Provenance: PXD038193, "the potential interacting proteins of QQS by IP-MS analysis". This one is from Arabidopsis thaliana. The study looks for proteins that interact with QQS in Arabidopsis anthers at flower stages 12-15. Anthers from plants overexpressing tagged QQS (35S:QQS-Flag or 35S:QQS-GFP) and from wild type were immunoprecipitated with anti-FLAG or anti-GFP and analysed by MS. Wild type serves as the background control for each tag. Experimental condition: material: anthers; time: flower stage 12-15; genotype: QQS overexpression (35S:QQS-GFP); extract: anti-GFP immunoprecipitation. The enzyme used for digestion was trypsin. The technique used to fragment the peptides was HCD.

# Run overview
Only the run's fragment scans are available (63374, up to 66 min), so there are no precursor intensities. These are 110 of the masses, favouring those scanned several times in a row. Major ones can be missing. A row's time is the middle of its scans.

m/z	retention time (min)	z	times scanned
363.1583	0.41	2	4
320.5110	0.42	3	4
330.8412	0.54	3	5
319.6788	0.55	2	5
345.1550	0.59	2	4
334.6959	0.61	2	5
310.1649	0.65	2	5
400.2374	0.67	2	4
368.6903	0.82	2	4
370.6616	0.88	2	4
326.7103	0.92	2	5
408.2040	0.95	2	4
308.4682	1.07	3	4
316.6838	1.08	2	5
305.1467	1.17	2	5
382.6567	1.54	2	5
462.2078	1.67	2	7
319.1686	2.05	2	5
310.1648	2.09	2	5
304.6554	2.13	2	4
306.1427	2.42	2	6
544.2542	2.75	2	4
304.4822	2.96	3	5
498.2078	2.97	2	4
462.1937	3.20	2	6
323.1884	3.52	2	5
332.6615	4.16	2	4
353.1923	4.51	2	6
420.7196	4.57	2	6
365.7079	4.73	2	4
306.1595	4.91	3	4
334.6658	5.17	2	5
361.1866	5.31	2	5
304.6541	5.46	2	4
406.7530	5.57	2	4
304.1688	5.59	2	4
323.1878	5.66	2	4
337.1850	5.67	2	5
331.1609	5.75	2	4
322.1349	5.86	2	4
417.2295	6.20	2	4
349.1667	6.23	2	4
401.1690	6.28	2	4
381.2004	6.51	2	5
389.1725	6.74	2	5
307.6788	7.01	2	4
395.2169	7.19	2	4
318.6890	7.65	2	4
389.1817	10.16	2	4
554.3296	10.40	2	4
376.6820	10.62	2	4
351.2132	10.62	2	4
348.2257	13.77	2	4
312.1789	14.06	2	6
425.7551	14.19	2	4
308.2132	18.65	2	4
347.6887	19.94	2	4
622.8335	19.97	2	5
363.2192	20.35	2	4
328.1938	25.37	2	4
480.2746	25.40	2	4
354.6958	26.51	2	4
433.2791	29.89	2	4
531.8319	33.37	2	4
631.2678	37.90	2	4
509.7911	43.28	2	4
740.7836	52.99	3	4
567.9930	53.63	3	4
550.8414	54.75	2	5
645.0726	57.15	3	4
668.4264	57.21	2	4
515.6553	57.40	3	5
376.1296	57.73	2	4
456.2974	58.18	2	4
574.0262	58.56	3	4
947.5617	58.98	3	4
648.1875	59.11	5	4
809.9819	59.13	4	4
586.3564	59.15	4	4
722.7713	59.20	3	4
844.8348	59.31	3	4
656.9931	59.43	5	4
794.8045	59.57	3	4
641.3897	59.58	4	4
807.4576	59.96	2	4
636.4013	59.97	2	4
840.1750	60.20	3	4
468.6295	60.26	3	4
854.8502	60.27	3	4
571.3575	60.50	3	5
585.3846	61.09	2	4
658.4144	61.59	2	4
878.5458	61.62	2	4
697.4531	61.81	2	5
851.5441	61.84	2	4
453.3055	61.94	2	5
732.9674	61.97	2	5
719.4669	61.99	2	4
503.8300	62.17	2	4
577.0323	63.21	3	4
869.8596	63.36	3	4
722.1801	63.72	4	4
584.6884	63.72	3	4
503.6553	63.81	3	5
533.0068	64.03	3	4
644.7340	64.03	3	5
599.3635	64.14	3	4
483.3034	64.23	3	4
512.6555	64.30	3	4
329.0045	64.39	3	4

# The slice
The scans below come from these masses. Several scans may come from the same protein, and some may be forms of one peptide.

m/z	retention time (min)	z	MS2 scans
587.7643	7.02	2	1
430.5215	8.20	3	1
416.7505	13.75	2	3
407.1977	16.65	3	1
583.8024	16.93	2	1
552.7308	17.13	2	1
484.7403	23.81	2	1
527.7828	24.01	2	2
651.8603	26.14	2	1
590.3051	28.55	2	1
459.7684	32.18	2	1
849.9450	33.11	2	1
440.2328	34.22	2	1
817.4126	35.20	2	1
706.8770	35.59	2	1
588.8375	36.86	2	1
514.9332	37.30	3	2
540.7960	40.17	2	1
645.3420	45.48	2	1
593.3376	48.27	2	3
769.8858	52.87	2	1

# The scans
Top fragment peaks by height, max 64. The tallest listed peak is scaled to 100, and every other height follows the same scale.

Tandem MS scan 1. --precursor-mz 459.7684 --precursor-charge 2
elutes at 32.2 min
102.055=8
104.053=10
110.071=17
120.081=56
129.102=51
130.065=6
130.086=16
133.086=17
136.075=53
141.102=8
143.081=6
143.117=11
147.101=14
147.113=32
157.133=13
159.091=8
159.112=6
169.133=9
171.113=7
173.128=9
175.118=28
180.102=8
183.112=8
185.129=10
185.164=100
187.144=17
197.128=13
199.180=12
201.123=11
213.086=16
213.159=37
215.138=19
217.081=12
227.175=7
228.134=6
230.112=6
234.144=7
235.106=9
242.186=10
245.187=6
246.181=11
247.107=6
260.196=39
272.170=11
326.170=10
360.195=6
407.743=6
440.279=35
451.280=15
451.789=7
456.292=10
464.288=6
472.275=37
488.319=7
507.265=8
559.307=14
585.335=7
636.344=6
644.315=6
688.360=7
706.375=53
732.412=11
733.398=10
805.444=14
Identified fragments:
imm(F) 120.081
y(1)-H2O 129.102
y(1)-NH3 130.086
y(1) 147.113
a(2) 185.164
b(2) 213.159
y(2)-H2O 242.186
y(2) 260.196
PDL internal 326.170
y(4) 472.275
y(5) 559.307
y(6)-H2O 688.360
y(6) 706.375
y(7) 805.444
Best match: IVFSPDLK
Match probability: 99%
Could also be: none found

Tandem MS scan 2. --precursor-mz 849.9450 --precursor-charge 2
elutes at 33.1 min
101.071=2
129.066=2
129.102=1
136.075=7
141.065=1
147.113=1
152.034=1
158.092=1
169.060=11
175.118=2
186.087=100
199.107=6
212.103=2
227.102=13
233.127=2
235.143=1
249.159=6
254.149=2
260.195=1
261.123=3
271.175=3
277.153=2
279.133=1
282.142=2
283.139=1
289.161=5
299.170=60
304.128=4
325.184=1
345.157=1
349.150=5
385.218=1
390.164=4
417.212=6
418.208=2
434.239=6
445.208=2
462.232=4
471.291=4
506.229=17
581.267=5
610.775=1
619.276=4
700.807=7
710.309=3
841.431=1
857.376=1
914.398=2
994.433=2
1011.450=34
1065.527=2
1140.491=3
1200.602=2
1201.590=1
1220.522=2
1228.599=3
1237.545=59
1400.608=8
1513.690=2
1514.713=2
Identified fragments:
y(1)-H2O 129.102
imm(Y) 136.075
y(1) 147.113
y(2) 260.195
b(3) 385.218
y(4) 471.291
parent-NH3^2 841.431
b(9) 1065.527
y(10)-NH3 1200.602
b(10) 1228.599
Best match: RVEPYVTYGYPNLK
Match probability: 90%
Could also be: none found
Likely also present: GQIYPEPGFEYENR [z=2] - y(1) 175.118, b(2) 186.087, y(2) 289.161, b(3) 299.170, b(4) 462.232, y(4) 581.267, y(5) 710.309, y(6) 857.376, y(7) 914.398, y(8) 1011.450, y(9) 1140.491, y(10) 1237.545, y(11) 1400.608, y(12) 1513.690

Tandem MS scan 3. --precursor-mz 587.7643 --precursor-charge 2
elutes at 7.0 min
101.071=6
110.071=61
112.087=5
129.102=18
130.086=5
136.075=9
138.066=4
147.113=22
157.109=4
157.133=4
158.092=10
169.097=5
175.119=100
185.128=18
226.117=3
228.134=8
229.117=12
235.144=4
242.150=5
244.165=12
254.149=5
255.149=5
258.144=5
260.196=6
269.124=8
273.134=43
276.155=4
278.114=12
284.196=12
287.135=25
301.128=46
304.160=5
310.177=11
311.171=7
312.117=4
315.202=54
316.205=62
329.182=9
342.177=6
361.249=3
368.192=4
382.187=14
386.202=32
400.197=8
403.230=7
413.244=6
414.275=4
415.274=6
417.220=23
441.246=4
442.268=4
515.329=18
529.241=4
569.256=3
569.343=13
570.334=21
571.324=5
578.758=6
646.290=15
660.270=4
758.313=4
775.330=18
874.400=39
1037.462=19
Identified fragments:
imm(H) 110.071
imm(R-NH3) 112.087
imm(Y) 136.075
y(1)-H2O 157.109
y(1)-NH3 158.092
y(1) 175.119
VE internal 229.117
a(2) 273.134
b(2) 301.128
b(3)-H2O 382.187
b(3) 400.197
y(4) 417.220
b(4) 529.241
parent-H2O^2 578.758
y(7) 646.290
b(7) 758.313
y(8) 775.330
y(9) 874.400
y(10) 1037.462
Best match: HYVEGGDAGNR
Match probability: 99%
Could also be: none found

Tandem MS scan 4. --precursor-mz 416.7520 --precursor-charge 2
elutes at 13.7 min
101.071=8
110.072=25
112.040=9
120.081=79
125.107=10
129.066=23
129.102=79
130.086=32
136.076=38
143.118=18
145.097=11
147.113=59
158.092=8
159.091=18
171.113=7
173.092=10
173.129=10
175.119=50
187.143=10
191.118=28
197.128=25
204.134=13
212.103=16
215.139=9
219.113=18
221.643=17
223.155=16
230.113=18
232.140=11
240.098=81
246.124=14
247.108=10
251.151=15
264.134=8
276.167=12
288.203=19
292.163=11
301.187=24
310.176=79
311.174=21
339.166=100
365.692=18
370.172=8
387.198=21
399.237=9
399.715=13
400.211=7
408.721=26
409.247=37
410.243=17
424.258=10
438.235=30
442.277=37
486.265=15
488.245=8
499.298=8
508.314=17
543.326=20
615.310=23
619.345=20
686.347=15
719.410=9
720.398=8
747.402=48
Identified fragments:
y(1)-H2O 129.102
y(1)-NH3 130.086
imm(Y) 136.076
y(1) 147.113
b(2) 197.128
y(2) 310.176
b(3) 311.174
y(3) 409.247
b(4) 424.258
y(5)-NH3 619.345
Best match: VPNIVYK
Match probability: 99%
Could also be: none found

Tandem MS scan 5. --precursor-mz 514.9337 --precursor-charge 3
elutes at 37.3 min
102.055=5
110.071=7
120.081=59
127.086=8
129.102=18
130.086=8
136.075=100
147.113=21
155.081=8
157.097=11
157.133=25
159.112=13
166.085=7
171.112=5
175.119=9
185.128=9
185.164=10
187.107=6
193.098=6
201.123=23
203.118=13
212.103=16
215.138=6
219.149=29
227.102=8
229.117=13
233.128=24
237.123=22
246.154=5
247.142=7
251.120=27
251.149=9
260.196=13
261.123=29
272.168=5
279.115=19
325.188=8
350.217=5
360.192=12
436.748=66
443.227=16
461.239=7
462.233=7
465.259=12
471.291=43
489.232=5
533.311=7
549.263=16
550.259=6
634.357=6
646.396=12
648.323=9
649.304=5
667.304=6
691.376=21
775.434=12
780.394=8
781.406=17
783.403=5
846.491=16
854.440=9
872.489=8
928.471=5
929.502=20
Against scan 2, the neutral mass is about 156.10 Da lighter. Recurring here: that scan's y(1), y(2) and y(4). Shifted by that mass: that scan's b(3) to 229.117 (b(2) here).
Identified fragments:
imm(E) 102.055
y(1)-H2O 129.102
y(1)-NH3 130.086
imm(Y) 136.075
y(1) 147.113
a(2) 201.123
b(2) 229.117
y(2) 260.196
PNL internal 325.188
PYV internal 360.192
a(4) 461.239
y(4) 471.291
b(4) 489.232
y(5) 634.357
y(6) 691.376
y(7) 854.440
Best match: VEPYVTYGYPNLK
Match probability: 99%
Could also be: none found
Likely also present: VGPEIC(cam)LLK [z=2] - b(2) 157.097, y(4) 533.311, y(5) 646.396, y(6) 775.434, y(7) 872.489

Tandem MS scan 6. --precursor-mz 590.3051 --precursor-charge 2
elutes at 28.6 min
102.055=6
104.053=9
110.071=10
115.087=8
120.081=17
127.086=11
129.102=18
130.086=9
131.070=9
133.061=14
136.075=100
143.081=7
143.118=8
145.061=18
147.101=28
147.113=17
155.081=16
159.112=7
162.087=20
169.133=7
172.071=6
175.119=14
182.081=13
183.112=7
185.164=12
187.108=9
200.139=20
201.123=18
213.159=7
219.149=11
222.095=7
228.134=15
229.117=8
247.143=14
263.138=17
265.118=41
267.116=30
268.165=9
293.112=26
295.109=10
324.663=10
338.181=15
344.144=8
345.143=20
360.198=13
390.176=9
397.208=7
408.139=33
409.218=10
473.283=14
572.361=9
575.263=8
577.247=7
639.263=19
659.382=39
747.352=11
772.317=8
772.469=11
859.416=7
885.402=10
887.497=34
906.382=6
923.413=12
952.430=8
Identified fragments:
imm(E) 102.055
imm(Y) 136.075
y(1) 175.119
a(2) 265.118
b(2) 293.112
y(3) 360.198
b(3) 408.139
y(4) 473.283
y(6) 659.382
y(7) 772.469
b(8)-H2O 859.416
y(8) 887.497
Best match: YEDISVLGQR
Match probability: 99%
Could also be: none found

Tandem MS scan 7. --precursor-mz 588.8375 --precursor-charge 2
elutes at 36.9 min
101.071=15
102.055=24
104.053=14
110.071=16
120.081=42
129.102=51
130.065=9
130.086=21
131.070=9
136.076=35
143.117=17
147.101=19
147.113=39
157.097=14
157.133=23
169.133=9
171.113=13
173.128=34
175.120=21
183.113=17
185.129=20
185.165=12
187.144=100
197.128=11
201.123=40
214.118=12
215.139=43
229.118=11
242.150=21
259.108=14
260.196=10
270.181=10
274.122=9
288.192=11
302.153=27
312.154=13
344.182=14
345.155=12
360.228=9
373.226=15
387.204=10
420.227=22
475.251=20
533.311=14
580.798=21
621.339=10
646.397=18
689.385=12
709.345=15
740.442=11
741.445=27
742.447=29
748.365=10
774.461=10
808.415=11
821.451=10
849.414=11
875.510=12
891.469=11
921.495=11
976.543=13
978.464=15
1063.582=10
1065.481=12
Identified fragments:
imm(Q) 101.071
y(1)-H2O 129.102
y(1)-NH3 130.086
y(1) 147.113
a(2) 173.128
b(2)-H2O 183.113
b(2) 201.123
y(2) 260.196
LIC(cam) internal 387.204
y(3) 420.227
y(4) 533.311
y(5) 646.397
y(6) 774.461
y(7) 875.510
y(8) 976.543
y(9) 1063.582
Best match: LSTTQLIC(cam)IK
Match probability: 99%
Could also be: none found

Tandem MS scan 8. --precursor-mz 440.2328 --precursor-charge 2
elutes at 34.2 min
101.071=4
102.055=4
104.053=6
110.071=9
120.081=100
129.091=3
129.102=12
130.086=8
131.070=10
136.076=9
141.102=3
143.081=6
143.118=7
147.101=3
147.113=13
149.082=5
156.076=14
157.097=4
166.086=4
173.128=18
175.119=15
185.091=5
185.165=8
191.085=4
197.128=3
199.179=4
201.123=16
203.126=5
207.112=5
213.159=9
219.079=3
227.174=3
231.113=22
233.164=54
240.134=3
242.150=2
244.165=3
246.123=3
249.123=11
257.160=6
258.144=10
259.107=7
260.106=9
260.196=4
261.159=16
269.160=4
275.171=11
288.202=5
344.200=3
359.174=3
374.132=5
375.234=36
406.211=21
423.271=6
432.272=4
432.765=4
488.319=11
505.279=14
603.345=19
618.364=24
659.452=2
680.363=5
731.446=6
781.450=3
Identified fragments:
a(1) 102.055
imm(F) 120.081
y(1) 175.119
a(2) 249.123
b(2)-H2O 259.107
y(2) 288.202
b(3)-H2O 374.132
y(3) 375.234
y(4) 488.319
y(5) 603.345
Best match: EFDISLR
Match probability: 98%
Could also be: none found

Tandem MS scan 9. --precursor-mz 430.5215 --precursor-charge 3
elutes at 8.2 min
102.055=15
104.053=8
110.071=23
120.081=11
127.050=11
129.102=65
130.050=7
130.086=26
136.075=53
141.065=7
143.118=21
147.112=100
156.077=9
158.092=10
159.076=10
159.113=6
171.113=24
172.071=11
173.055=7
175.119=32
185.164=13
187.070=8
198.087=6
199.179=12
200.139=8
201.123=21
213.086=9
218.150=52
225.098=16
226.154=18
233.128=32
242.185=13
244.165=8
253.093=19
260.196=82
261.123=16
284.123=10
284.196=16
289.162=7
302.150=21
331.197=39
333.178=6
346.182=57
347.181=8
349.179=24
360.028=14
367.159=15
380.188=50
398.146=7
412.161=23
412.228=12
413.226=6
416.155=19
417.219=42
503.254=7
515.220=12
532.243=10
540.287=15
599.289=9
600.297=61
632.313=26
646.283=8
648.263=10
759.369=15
Compared with scan 3, the neutral mass is about 115.03 Da heavier. The peaks in common include scan 3's y(1), y(4) and y(7). Shifted by that mass: scan 3's b(2) to 416.155 (b(3) here), b(3) to 515.220 (b(4) here).
Identified fragments:
imm(E) 102.055
imm(H) 110.071
b(2)^2 127.050
imm(Y) 136.075
y(1)-NH3 158.092
y(1) 175.119
a(2) 225.098
b(2) 253.093
y(2) 289.162
y(3) 346.182
b(3)-H2O 398.146
b(3) 416.155
y(4) 417.219
b(4) 515.220
y(5) 532.243
y(7) 646.283
Best match: N(deam)HYVEGGDAGNR
Match probability: 98%
Could also be: none found

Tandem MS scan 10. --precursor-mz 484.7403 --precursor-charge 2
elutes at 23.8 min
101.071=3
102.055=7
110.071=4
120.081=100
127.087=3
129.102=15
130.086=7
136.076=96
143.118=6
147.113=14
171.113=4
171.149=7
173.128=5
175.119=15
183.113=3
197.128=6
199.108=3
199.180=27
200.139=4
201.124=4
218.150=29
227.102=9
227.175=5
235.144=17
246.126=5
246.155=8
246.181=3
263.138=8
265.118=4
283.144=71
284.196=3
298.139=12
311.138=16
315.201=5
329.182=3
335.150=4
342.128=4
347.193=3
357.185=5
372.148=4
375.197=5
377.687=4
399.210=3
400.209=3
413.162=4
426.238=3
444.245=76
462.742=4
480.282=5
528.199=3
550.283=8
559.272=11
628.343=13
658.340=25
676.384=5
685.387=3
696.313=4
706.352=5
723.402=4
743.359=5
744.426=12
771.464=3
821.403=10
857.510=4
Identified fragments:
imm(E) 102.055
imm(F) 120.081
y(1)-H2O 129.102
y(1)-NH3 130.086
imm(Y) 136.076
y(1) 147.113
PE-CO internal 199.108
y(2)-H2O 200.139
y(2)-NH3 201.124
y(2) 218.150
PE internal 227.102
YV-CO internal 235.144
YV internal 263.138
a(2) 283.144
PEA internal 298.139
b(2) 311.138
y(3)-H2O 329.182
DPE internal 342.128
y(3) 347.193
y(4)-H2O 426.238
y(4) 444.245
y(5) 559.272
y(6) 658.340
y(7) 821.403
Best match: FYVDPEAK
Match probability: 99%
Could also be: none found

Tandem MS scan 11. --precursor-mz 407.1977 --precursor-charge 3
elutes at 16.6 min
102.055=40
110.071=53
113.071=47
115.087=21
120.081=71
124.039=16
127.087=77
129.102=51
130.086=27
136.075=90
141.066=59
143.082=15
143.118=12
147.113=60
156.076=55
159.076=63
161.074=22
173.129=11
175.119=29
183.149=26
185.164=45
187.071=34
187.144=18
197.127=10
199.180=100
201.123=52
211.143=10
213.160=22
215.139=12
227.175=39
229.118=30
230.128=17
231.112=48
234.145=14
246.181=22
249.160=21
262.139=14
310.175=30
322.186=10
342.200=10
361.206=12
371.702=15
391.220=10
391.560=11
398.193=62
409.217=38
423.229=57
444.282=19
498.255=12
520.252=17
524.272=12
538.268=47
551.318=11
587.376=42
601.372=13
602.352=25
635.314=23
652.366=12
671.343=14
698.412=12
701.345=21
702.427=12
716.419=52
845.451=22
Identified fragments:
imm(E) 102.055
imm(H) 110.071
y(1)-H2O 129.102
y(1)-NH3 130.086
imm(Y) 136.075
y(1) 147.113
a(2) 159.076
b(2) 187.071
y(7)^2 423.229
y(4) 498.255
y(5) 635.314
y(7) 845.451
Best match: GEGMPLHYSTK
Match probability: 99%
Could also be: none found

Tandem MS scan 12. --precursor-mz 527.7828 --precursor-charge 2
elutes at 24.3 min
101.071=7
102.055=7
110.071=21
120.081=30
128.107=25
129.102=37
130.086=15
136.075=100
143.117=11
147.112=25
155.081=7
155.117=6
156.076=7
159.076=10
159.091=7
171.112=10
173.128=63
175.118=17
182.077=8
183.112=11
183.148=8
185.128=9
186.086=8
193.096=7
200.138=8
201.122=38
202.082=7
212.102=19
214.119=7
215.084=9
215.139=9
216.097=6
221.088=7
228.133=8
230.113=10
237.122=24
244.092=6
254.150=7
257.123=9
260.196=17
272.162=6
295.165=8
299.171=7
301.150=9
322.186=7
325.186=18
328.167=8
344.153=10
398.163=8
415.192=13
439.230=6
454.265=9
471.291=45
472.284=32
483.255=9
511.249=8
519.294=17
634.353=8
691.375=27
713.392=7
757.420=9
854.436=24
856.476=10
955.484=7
Compared with scan 5, this peptide measures about 488.23 Da lighter. The peaks in common include that scan's y(1), y(2), y(4), y(5), y(6) and y(7).
Identified fragments:
y(1)-H2O 129.102
y(1)-NH3 130.086
imm(Y) 136.075
y(1) 147.112
a(2) 173.128
b(2)-H2O 183.112
NL-CO internal 200.138
b(2) 201.122
PN internal 212.102
NL internal 228.133
y(2) 260.196
PNL internal 325.186
y(4)-NH3 454.265
y(4) 471.291
y(5) 634.353
y(6) 691.375
y(7) 854.436
y(8) 955.484
Best match: VTYGYPNLK
Match probability: 99%
Could also be: none found

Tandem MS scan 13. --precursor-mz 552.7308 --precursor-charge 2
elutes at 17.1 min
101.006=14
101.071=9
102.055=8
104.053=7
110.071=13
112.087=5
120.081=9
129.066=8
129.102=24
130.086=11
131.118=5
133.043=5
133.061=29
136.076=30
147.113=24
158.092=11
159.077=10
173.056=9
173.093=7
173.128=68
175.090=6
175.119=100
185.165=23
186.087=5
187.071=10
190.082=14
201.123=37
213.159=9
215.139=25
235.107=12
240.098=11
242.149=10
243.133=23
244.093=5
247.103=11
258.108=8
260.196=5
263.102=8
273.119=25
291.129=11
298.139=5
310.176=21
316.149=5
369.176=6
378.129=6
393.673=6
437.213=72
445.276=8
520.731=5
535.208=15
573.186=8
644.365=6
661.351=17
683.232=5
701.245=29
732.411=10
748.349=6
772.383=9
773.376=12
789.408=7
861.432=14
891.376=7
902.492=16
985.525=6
Identified fragments: -
Best match: unknown

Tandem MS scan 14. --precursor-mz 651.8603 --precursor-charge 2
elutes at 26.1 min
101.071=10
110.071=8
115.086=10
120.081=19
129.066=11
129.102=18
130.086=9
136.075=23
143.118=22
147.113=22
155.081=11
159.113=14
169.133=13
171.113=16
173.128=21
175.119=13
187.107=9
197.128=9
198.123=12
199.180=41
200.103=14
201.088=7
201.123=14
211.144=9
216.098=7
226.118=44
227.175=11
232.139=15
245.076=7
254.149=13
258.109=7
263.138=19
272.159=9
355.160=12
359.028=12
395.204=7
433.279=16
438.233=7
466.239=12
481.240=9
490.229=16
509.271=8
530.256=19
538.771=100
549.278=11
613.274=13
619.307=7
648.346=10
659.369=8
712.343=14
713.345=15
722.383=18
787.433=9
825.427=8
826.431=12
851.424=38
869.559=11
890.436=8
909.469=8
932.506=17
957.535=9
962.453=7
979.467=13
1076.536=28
Identified fragments:
imm(Q) 101.071
imm(F) 120.081
y(1)-H2O 129.102
y(1)-NH3 130.086
y(1) 147.113
a(2) 199.180
ASG internal 216.098
b(2) 227.175
PQE internal 355.160
y(4) 438.233
y(10)-H2O^2 481.240
y(5) 509.271
y(11)-NH3^2 530.256
y(11)^2 538.771
y(8) 722.383
y(9) 851.424
y(10)-NH3 962.453
y(11) 1076.536
Best match: IIPQEGGVASGFK
Match probability: 90%
Could also be: none found

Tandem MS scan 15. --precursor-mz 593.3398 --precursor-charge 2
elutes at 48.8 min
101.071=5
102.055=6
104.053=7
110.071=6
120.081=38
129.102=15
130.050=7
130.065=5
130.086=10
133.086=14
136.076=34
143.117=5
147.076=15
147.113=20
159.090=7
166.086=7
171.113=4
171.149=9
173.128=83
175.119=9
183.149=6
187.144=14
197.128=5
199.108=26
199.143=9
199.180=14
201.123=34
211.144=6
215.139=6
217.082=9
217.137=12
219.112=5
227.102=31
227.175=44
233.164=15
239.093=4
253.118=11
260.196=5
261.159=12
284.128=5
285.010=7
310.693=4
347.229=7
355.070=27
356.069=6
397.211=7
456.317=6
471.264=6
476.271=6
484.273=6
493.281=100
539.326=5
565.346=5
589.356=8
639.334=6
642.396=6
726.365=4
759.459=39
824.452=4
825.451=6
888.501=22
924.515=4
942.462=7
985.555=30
Identified fragments:
imm(E) 102.055
y(1)-H2O 129.102
y(1)-NH3 130.086
GL-CO internal 143.117
y(1) 147.113
GL internal 171.113
a(2) 173.128
LP-CO internal 183.149
PE-CO internal 199.108
LL-CO internal 199.180
b(2) 201.123
LP internal 211.144
ES internal 217.082
PE internal 227.102
LL internal 227.175
y(2) 260.196
y(3) 347.229
LPEG internal 397.211
y(4) 476.271
y(9)-H2O^2 484.273
y(9)^2 493.281
y(5) 589.356
PEGLLE internal 639.334
y(7) 759.459
y(8) 888.501
y(9) 985.555
Best match: SLPEGLLESIK
Match probability: 99%
Could also be: none found

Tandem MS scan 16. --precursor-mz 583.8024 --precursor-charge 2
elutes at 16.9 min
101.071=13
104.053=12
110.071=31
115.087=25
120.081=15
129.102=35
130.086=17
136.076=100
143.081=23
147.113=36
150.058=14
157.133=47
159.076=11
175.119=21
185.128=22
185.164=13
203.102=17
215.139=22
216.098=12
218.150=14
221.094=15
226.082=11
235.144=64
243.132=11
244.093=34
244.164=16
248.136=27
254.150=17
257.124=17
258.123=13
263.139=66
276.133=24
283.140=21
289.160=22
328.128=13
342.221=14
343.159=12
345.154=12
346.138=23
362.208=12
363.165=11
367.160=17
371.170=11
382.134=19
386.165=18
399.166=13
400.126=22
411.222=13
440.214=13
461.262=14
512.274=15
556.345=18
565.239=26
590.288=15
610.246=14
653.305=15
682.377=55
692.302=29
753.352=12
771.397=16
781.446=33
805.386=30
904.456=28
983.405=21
Identified fragments:
a(2) 115.087
y(1)-H2O 129.102
y(1)-NH3 130.086
imm(Y) 136.076
b(2) 143.081
y(1) 147.113
b(3) 257.124
NEV internal 343.159
b(4) 386.165
y(3) 411.222
y(4) 512.274
y(6) 682.377
y(7) 781.446
Best match: AANEVVATYTK
Match probability: 90%
Could also be: none found

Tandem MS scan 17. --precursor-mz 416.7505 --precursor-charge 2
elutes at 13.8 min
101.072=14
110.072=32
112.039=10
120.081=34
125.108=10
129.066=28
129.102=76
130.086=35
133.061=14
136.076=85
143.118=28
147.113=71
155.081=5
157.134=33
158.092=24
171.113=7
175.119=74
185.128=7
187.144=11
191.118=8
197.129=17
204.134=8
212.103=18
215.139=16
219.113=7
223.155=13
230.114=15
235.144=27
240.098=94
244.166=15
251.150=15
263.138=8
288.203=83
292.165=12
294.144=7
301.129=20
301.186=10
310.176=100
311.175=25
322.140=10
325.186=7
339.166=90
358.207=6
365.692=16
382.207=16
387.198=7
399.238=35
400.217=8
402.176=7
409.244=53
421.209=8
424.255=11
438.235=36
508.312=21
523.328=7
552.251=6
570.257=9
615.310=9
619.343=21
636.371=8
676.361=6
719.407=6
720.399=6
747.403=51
The same precursor as scan 4 and at about the same time. Shared peaks include scan 4's b(2), b(3), b(4), y(1), y(2) and y(3).
Identified fragments:
y(1)-H2O 129.102
y(1)-NH3 130.086
imm(Y) 136.076
y(1) 147.113
b(2) 197.129
y(2)-H2O 292.165
b(3)-NH3 294.144
y(2) 310.176
b(3) 311.175
PNI internal 325.186
y(3) 409.244
b(4) 424.255
b(5) 523.328
y(5)-NH3 619.343
y(5) 636.371
Best match: VPNIVYK
Match probability: 95%
Could also be: none found

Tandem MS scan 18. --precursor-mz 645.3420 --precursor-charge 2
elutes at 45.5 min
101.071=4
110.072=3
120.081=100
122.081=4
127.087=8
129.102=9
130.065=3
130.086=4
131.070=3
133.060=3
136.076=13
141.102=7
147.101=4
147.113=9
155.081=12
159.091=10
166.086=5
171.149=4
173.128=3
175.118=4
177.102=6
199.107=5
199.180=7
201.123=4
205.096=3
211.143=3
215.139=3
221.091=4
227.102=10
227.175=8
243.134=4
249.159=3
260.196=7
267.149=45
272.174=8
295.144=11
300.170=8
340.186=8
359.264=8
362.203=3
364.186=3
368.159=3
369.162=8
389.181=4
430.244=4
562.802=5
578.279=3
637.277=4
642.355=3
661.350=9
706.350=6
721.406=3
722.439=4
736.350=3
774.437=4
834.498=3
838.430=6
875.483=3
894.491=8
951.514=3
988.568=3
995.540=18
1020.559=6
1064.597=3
Identified fragments:
imm(F) 120.081
y(1)-H2O 129.102
y(1)-NH3 130.086
imm(Y) 136.076
y(1) 147.113
y(2) 260.196
a(2) 267.149
b(2) 295.144
y(3) 359.264
SYI internal 364.186
y(10)-H2O^2 562.802
y(6) 722.439
y(8) 894.491
y(9) 995.540
Best match: FFTGDSYIVLK
Match probability: 99%
Could also be: none found

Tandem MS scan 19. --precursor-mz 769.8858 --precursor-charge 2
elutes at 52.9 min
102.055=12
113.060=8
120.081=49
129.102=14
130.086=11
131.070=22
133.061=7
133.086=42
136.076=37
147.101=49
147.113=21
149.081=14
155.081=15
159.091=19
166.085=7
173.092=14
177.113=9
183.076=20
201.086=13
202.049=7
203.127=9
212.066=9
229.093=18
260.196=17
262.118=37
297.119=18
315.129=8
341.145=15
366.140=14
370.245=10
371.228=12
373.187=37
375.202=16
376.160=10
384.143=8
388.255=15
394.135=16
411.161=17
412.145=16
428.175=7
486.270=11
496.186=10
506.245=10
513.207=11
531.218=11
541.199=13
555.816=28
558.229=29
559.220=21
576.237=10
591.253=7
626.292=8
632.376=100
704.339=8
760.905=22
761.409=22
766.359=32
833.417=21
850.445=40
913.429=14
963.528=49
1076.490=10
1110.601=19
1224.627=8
Identified fragments:
a(1) 102.055
imm(F) 120.081
y(1)-H2O 129.102
y(1)-NH3 130.086
y(1) 147.113
imm(W) 159.091
a(2) 173.092
b(2)-H2O 183.076
b(2) 201.086
NN internal 229.093
y(2) 260.196
NF internal 262.118
b(3)-H2O 297.119
b(3) 315.129
y(3)-H2O 370.245
y(3)-NH3 371.228
PFQ internal 373.187
NFL internal 375.202
NNF internal 376.160
y(3) 388.255
b(4)-H2O 411.161
b(4)-NH3 412.145
PFQL internal 486.270
b(5)-H2O 558.229
b(5)-NH3 559.220
b(5) 576.237
W(diox)PFQ internal 591.253
y(5) 632.376
y(6)-NH3 833.417
y(6) 850.445
y(7) 963.528
y(8) 1110.601
Best match: EANNFLW(diox)PFQLK
Match probability: 90%
Could also be: none found

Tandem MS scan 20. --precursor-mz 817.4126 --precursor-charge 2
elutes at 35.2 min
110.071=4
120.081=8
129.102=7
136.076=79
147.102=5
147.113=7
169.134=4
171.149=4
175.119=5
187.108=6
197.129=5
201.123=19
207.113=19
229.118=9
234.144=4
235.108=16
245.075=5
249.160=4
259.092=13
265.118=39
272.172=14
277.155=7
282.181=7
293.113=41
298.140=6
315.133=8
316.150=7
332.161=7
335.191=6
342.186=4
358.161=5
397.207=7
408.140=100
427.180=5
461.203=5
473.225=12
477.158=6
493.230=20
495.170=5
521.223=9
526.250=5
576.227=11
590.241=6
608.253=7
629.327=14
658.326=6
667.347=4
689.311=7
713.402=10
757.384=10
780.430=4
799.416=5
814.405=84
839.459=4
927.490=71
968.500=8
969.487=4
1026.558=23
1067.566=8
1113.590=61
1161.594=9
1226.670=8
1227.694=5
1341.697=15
Relative to scan 6, the neutral mass is about 454.21 Da heavier. Shared peaks include scan 6's b(2) and b(3). Moved by the same mass: scan 6's y(1) to 629.327 (y(5) here), y(3) to 814.405 (y(7) here), y(4) to 927.490 (y(8) here), y(6) to 1113.590 (y(10) here), y(7) to 1226.670 (y(11) here).
Identified fragments:
imm(Y) 136.076
PV-CO internal 169.134
SV internal 187.108
PV internal 197.129
IS internal 201.123
DI internal 229.118
ED internal 245.075
y(2)-H2O 259.092
a(2) 265.118
b(2) 293.113
DIS-H2O internal 298.140
DIS internal 316.150
GQR internal 342.186
y(3)-H2O 358.161
b(3) 408.140
y(4) 473.225
a(4) 493.230
b(4) 521.223
b(5)-H2O 590.241
b(5) 608.253
y(5) 629.327
b(6)-H2O 689.311
y(6) 757.384
y(7) 814.405
y(8) 927.490
y(9) 1026.558
y(10) 1113.590
b(10) 1161.594
y(11) 1226.670
y(12) 1341.697
Best match: YEDISVLGQRPVEE
Match probability: 90%
Could also be: none found

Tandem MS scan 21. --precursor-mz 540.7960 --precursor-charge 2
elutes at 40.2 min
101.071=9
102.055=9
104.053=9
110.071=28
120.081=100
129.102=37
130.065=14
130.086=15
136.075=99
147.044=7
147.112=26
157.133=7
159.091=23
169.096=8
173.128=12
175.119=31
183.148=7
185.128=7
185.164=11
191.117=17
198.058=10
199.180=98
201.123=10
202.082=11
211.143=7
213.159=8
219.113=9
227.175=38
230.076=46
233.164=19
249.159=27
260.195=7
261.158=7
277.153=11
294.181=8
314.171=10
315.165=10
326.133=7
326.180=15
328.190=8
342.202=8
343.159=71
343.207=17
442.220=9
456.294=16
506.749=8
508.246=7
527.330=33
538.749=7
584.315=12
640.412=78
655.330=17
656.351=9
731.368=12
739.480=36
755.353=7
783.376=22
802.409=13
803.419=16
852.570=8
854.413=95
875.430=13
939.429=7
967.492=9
Identified fragments:
imm(E) 102.055
imm(F) 120.081
y(1) 175.119
a(2) 199.180
b(2) 227.175
y(4) 508.246
y(7) 783.376
y(8) 854.413
y(9) 967.492
Best match: IIAGAFFGER
Match probability: 99%
Could also be: none found

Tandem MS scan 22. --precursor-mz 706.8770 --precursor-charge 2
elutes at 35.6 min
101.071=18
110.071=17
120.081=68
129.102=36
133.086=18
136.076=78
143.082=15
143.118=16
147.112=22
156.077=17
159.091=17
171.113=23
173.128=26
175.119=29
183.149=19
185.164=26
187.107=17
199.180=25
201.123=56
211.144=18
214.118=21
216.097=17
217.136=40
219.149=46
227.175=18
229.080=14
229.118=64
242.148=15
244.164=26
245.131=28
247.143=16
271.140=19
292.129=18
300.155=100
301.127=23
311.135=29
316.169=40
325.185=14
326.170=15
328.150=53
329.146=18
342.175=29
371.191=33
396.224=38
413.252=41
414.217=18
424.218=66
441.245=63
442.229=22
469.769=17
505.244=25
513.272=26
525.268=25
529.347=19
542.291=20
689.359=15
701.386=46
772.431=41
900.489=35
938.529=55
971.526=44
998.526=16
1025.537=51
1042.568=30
Identified fragments:
imm(Q) 101.071
y(1) 175.119
a(2) 201.123
AAA internal 214.118
b(2) 229.118
VAA internal 242.148
AAQ internal 271.140
b(3) 300.155
AAAQ internal 342.175
b(4) 371.191
y(4)-NH3 413.252
b(5)-H2O 424.218
b(5) 442.229
b(6) 513.272
y(5) 529.347
y(8) 772.431
y(9) 900.489
y(10) 971.526
y(11)-NH3 1025.537
y(11) 1042.568
Best match: DLAAAAQAGDVAALR
Match probability: 99%
Could also be: none found

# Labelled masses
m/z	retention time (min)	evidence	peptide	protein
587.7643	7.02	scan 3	HYVEGGDAGNR	RPL7C (or a close relative)
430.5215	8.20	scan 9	N(deam)HYVEGGDAGNR	RPL7C (or a close relative)
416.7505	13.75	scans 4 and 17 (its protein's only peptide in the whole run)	VPNIVYK	Serine/threonine-protein kinase BSK (A0A178UJT1) (rests on one peptide)
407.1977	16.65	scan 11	GEGMPLHYSTK	ERDJ3B
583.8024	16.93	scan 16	AANEVVATYTK	At5g58410
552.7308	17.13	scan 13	no label	-
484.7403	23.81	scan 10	FYVDPEAK	RPL7C (or a close relative)
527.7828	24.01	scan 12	VTYGYPNLK	RPL7C (or a close relative)
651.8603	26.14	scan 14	IIPQEGGVASGFK	VLN4
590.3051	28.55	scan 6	YEDISVLGQR	QCR9
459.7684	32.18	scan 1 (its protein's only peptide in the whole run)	IVFSPDLK	SEU (rests on one peptide)
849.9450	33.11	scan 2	RVEPYVTYGYPNLK	RPL7C (or a close relative)
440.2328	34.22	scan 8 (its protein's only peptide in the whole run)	EFDISLR	Uncharacterized protein (A0A178W2B7) (rests on one peptide)
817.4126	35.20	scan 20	YEDISVLGQRPVEE	QCR9
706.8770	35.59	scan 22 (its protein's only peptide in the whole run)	DLAAAAQAGDVAALR	hypothetical protein (A0A384KNF9) (rests on one peptide)
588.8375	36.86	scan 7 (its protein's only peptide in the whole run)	LSTTQLIC(cam)IK	hypothetical protein (A0A384KT86) (rests on one peptide)
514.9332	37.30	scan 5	VEPYVTYGYPNLK	RPL7C (or a close relative)
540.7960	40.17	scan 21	IIAGAFFGER	QCR9
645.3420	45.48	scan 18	FFTGDSYIVLK	VLN4 (or a close relative)
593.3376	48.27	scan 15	SLPEGLLESIK	IDH2
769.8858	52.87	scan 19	EANNFLW(diox)PFQLK	RPL7C (or a close relative)

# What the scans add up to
- Scans 2, 3, 5, 9, 10, 12 and 19: 7 peptides of Large ribosomal subunit protein uL30x (RPL7C, P60039). These scans cover residues 75-82, 129-142, 197-208 and 219-230 of its 242 residues. Each could also come from a close relative.
- Scans 6, 20 and 21: 3 peptides of Cytochrome b-c1 complex subunit 9, mitochondrial (QCR9, Q9LXJ2). These scans cover residues 31-40 and 59-72 of its 72 residues.
- Scans 14 and 18: 2 peptides of Villin-4 (VLN4, O65570). These scans cover residues 42-52 and 118-130 of its 974 residues. 1 of the peptides could also come from a close relative.